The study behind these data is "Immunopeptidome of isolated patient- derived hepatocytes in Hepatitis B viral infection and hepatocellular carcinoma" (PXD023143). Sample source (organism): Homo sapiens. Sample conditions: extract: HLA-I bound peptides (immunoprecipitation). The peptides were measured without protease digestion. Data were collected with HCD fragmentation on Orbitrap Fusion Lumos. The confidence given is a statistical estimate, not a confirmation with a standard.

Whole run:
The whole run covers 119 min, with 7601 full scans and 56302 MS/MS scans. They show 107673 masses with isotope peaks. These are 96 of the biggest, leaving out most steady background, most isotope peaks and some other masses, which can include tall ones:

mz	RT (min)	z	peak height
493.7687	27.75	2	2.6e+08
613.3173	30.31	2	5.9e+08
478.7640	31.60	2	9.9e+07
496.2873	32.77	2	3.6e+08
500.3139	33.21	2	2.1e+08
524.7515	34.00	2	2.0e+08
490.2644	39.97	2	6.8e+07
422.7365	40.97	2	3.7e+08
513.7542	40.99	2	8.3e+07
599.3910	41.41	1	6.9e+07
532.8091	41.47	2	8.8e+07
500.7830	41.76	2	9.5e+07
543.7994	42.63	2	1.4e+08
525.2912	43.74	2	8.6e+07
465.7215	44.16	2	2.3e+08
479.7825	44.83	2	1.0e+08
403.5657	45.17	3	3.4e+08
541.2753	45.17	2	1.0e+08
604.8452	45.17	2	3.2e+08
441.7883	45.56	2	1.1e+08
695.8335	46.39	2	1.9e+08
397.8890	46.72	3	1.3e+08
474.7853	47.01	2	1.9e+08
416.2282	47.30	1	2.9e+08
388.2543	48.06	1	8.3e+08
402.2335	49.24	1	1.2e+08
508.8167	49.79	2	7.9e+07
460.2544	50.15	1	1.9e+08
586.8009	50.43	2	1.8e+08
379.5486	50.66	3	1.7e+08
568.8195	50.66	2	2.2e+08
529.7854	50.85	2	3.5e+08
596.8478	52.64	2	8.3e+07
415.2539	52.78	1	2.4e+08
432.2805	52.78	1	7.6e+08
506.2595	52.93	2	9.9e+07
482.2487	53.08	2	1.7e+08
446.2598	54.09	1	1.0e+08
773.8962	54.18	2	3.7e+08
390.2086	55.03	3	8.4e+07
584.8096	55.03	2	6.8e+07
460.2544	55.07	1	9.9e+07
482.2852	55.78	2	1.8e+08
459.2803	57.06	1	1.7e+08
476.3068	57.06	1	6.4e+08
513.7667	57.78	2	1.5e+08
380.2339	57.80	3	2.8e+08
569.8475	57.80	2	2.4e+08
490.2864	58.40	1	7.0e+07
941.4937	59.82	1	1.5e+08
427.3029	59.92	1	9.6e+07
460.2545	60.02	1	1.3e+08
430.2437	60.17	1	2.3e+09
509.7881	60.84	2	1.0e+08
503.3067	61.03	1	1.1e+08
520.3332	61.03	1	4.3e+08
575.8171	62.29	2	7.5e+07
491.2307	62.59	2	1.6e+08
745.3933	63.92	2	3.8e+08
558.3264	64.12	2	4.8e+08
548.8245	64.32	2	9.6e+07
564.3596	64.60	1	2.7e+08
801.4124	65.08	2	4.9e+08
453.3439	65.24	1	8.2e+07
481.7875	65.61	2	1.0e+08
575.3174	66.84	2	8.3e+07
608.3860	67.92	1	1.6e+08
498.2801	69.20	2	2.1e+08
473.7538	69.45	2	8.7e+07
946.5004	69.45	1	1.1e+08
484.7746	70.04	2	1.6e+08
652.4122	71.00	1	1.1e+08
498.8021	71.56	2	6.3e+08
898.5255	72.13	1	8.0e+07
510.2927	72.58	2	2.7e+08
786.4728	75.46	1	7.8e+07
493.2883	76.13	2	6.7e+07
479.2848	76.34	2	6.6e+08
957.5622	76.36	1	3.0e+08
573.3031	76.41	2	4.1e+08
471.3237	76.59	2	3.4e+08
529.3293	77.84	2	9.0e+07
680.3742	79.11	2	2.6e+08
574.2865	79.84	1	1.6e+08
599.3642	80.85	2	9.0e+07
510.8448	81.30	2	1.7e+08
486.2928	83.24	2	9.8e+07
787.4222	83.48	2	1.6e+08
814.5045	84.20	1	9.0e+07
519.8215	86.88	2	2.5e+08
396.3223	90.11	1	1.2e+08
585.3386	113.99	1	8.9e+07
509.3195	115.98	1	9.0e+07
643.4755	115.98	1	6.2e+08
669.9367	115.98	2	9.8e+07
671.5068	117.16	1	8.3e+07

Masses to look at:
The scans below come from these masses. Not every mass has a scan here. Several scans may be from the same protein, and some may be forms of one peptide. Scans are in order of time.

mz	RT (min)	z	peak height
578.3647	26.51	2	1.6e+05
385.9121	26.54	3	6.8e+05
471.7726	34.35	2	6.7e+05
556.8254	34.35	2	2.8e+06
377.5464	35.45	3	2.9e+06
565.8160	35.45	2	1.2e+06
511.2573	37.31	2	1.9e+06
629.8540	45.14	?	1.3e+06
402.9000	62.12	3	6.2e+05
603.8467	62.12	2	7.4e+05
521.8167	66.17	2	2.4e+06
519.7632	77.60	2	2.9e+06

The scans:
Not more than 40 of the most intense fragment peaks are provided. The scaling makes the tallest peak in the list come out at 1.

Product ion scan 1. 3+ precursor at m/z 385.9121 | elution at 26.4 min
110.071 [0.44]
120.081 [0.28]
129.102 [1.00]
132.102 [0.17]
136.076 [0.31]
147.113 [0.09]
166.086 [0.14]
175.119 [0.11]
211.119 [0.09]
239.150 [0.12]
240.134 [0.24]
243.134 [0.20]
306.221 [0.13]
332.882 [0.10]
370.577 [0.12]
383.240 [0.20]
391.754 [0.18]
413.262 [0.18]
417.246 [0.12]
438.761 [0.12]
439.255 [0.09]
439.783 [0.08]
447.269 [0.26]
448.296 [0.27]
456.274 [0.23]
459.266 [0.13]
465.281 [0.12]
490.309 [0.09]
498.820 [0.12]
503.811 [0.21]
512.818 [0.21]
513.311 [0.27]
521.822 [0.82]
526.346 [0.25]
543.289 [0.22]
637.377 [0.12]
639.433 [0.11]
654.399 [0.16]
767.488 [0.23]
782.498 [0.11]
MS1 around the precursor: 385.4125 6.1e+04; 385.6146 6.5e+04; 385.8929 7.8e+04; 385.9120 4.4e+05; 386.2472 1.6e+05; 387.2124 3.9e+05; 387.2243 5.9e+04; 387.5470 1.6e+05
Labelled peaks: 521.822: y8(2+), 448.296: b7(2+), 513.311: y8-17(2+), 526.346: b4, 767.488: b6, 512.818: b8(2+), 503.811: b8-18(2+), 243.134: y2-18, 413.262: int(QRK), 132.102: y1, 639.433: b5, 439.783: b7-17(2+)
Proposed sequence: IQRKIQKEL
Probability correct: 99%

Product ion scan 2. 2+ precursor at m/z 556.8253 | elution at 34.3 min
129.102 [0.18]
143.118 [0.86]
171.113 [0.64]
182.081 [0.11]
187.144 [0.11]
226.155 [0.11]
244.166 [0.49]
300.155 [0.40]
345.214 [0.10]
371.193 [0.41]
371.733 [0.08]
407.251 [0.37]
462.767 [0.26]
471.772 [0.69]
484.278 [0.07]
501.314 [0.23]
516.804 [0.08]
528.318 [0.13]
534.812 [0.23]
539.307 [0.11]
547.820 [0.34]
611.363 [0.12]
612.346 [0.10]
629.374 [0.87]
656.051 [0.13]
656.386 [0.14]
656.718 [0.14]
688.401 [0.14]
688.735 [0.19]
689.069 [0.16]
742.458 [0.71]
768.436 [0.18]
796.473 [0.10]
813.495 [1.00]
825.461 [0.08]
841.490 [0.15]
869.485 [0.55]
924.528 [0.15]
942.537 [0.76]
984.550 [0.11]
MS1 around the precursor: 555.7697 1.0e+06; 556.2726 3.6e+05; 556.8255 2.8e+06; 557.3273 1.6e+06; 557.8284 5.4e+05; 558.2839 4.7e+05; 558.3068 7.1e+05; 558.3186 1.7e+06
Labelled peaks: 813.495: y7, 629.374: y5, 143.118: a2, 942.537: y8, 742.458: y6, 471.772: y8(2+), 171.113: b2, 869.485: b8, 244.166: y2, 371.193: b4, 300.155: b3, 407.251: y7(2+), 547.820: p-18(2+), 462.767: y8-18(2+), 501.314: y4, 129.102: y1-18, 768.436: b7, 924.528: y8-18, 841.490: a8, 528.318: y9(2+), 611.363: y5-18, 226.155: y2-18, 796.473: y7-17, 345.214: y3, 371.733: y6(2+), 484.278: b5
Proposed sequence: GLEAIQRTPK
Probability correct: 99%

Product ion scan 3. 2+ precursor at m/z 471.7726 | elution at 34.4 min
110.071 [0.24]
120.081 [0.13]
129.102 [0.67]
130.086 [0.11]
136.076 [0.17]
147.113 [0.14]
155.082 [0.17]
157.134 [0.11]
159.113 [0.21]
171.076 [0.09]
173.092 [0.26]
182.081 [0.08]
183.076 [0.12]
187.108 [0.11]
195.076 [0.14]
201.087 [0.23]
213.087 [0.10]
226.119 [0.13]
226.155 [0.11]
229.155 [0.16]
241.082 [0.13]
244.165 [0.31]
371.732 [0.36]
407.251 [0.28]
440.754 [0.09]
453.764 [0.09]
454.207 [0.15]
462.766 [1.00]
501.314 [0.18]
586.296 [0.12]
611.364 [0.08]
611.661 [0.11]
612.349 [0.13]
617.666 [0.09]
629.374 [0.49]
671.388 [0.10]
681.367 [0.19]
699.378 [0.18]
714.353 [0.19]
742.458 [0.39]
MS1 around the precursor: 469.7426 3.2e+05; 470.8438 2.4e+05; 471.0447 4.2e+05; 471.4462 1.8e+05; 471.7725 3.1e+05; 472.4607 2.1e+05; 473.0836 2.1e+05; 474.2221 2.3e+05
Compared with scan 2, this peptide measures about 170.11 Da lighter. The peaks in common include that scan's y2, y4, y5, y6, y6(2+) and y7(2+). Moved by the same mass: that scan's b4 to 201.087 (b2 here), b8 to 699.378 (b6 here).
Labelled peaks: 462.766: p-18(2+), 129.102: y1-18, 629.374: y5, 742.458: y6, 371.732: y6(2+), 244.165: y2, 407.251: y7(2+), 173.092: a2, 201.087: b2, 681.367: b6-18, 699.378: b6, 501.314: y4, 147.113: y1, 612.349: y5-17, 183.076: b2-18, 226.155: y2-18, 130.086: y1-17, 671.388: a6, 611.364: y5-18
Proposed sequence: EAIQRTPK
Probability correct: 99%

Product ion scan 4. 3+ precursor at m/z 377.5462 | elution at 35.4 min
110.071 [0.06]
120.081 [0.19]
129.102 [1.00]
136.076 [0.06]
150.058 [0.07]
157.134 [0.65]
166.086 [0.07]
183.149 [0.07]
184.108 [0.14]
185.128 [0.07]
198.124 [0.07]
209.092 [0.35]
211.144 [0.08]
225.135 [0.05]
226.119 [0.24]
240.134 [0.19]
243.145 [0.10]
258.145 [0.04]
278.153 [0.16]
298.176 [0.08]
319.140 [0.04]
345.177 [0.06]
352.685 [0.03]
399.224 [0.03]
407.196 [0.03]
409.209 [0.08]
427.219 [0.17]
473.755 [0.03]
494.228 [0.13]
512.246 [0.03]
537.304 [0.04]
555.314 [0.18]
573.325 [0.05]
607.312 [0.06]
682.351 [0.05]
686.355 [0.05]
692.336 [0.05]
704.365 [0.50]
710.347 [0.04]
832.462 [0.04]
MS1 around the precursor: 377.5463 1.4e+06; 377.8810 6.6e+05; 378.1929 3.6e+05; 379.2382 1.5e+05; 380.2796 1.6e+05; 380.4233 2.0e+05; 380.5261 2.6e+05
Labelled peaks: 157.134: a2, 704.365: y6, 555.314: int(PLSEK), 427.219: int(PLSE), 278.153: y2, 494.228: y4, 298.176: int(PLS), 150.058: y1, 185.128: b2, 607.312: y5, 345.177: int(SEK), 686.355: y6-18, 832.462: y7, 352.685: y6(2+), 473.755: y8(2+), 407.196: y3
Proposed sequence: AINKPLSEKM
Probability correct: 99%

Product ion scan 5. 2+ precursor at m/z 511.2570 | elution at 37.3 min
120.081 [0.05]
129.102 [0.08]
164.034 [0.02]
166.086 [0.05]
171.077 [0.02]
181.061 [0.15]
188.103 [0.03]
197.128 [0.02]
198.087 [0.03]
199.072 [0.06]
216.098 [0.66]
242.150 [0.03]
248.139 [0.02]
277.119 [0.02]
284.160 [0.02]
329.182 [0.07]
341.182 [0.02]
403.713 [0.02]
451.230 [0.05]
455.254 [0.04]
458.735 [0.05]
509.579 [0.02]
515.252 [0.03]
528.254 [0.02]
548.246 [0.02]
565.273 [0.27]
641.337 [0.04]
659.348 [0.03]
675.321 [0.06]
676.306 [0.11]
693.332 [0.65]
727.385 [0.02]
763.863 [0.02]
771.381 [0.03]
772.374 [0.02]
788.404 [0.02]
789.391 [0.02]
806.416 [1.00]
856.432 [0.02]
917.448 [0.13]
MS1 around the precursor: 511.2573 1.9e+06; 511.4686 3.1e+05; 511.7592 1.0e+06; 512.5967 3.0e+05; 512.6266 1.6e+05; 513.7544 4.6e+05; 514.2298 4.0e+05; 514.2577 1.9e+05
Labelled peaks: 806.416: y6, 216.098: b2, 693.332: y5, 565.273: y4, 917.448: y7-17, 676.306: y5-17, 329.182: b3, 199.072: b2-17, 675.321: y5-18, 458.735: y7-18(2+), 166.086: y1, 120.081: Imm-F, 451.230: y3, 198.087: b2-18, 242.150: int(QI), 188.103: a2, 277.119: y2-18, 789.391: y6-17, 528.254: int(QNRE), 548.246: y4-17, 856.432: b7, 727.385: b6, 403.713: y6(2+), 788.404: y6-18
Proposed sequence: SQIQNREF
Probability correct: 99%

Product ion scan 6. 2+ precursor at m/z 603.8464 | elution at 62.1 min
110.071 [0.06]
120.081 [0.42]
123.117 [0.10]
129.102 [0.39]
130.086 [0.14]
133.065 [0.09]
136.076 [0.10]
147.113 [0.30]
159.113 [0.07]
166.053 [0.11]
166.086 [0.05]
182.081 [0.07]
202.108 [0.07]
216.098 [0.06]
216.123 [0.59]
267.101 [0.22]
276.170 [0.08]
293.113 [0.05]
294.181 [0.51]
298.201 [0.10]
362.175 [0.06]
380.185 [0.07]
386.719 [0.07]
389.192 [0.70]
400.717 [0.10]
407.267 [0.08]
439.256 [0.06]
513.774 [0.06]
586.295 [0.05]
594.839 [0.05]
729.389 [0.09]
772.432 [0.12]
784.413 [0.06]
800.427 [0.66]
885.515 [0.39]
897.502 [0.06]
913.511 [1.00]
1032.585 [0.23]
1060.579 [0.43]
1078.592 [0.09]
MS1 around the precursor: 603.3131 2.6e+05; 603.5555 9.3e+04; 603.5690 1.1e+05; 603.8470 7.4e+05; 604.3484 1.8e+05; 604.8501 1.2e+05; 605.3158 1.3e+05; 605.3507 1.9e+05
Labelled peaks: 913.511: b9, 800.427: b8, 294.181: y2, 1060.579: b10, 120.081: Imm-F, 885.515: a9, 129.102: y1-18, 147.113: y1, 1032.585: a10, 130.086: y1-17, 772.432: a8, 400.717: b8(2+), 729.389: b7, 407.267: y3, 276.170: y2-18, 159.113: a2, 594.839: p-18(2+)
Proposed sequence: SVRDITGALFK
Probability correct: 90%

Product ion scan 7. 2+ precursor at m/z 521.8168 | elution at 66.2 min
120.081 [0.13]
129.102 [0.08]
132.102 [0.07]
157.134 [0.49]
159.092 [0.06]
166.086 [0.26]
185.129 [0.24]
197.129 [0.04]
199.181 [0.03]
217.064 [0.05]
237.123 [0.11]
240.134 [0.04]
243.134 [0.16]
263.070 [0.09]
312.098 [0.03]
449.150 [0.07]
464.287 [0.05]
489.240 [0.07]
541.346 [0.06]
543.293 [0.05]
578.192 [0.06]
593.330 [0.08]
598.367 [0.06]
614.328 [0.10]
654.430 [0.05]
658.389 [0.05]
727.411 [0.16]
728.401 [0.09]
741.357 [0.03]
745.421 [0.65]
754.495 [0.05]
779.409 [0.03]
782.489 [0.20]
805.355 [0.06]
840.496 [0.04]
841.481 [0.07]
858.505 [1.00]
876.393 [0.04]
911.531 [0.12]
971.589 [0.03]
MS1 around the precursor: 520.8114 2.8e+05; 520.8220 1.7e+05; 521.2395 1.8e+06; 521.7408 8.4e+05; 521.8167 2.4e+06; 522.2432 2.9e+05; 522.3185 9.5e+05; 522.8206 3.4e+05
Labelled peaks: 858.505: y7, 745.421: y6, 157.134: a2, 185.129: b2, 782.489: b7, 243.134: y2-18, 727.411: y6-18, 911.531: b8, 728.401: y6-17, 841.481: y7-17, 132.102: y1, 541.346: b5, 658.389: y5, 654.430: b6, 754.495: a7, 840.496: y7-18, 971.589: y8
Proposed sequence: ALISRLQEL
Probability correct: 99%
Further peaks fit a co-eluting peptide: M(+15.99)DWEKVAF (2+), giving 166.086: y1, 237.123: y2, 263.070: b2, 449.150: b3, 464.287: y4, 578.192: b4, 593.330: y5, 779.409: y6, 805.355: b6, 876.393: b7

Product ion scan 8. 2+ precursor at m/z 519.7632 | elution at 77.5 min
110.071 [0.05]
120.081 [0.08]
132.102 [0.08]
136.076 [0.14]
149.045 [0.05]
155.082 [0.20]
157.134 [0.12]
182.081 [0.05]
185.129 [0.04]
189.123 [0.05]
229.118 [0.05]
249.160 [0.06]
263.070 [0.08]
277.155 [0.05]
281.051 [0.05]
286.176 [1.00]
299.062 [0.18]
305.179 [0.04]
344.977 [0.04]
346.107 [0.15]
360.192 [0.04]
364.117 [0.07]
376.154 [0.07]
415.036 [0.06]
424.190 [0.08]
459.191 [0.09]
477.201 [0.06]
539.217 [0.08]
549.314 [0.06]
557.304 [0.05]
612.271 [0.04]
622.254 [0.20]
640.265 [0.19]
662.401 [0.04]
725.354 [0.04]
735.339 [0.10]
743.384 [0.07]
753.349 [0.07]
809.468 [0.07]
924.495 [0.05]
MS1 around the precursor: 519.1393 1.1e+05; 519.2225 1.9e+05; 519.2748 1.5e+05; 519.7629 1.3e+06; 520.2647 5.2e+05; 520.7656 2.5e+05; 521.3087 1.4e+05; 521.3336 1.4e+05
Labelled peaks: 286.176: y3, 155.082: int(PG), 622.254: b5-18, 640.265: b5, 346.107: int(M(+15.99)DT-18), 136.076: Imm-Y, 735.339: b6-18, 132.102: y1, 424.190: b3, 263.070: int(M(+15.99)D), 539.217: b4, 364.117: int(M(+15.99)DT), 376.154: int(IM(+15.99)D), 753.349: b6, 249.160: a2, 477.201: int(IM(+15.99)DT), 189.123: y2, 277.155: b2, 360.192: b3-64, 612.271: a5, 725.354: a6
Proposed sequence: YIM(+15.99)DTLPGL
Probability correct: 99%
Further peaks fit a co-eluting peptide: IDFLVQRF (2+), giving 229.118: b2, 549.314: y4, 662.401: y5, 809.468: y6, 924.495: y7

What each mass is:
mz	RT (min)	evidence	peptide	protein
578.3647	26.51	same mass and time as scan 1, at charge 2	IQRKIQKEL	CYP1A2
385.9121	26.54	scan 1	IQRKIQKEL	CYP1A2
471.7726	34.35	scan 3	EAIQRTPK	B2M
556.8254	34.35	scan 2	GLEAIQRTPK	B2M
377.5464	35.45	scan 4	AINKPLSEKM	CYP1A2
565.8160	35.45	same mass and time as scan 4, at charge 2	AINKPLSEKM	CYP1A2
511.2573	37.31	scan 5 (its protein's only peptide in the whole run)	SQIQNREF	RIGI (rests on one peptide)
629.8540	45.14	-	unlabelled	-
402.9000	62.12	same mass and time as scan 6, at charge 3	SVRDITGALFK	CYP1A2
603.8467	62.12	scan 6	SVRDITGALFK	CYP1A2
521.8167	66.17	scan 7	ALISRLQEL	CYP1A2
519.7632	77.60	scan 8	YIM(+15.99)DTLPGL	F8

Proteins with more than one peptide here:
- Scans 1, 4, 6 and 7: 4 peptides of Cytochrome P450 1A2 (CYP1A2, P05177). These scans cover residues 171-179, 279-289, 339-347 and 439-448 of its 516 residues.
- Scans 2 and 3: 2 peptides of Beta-2-microglobulin (B2M, P61769). These scans cover residues 17-26 of its 119 residues.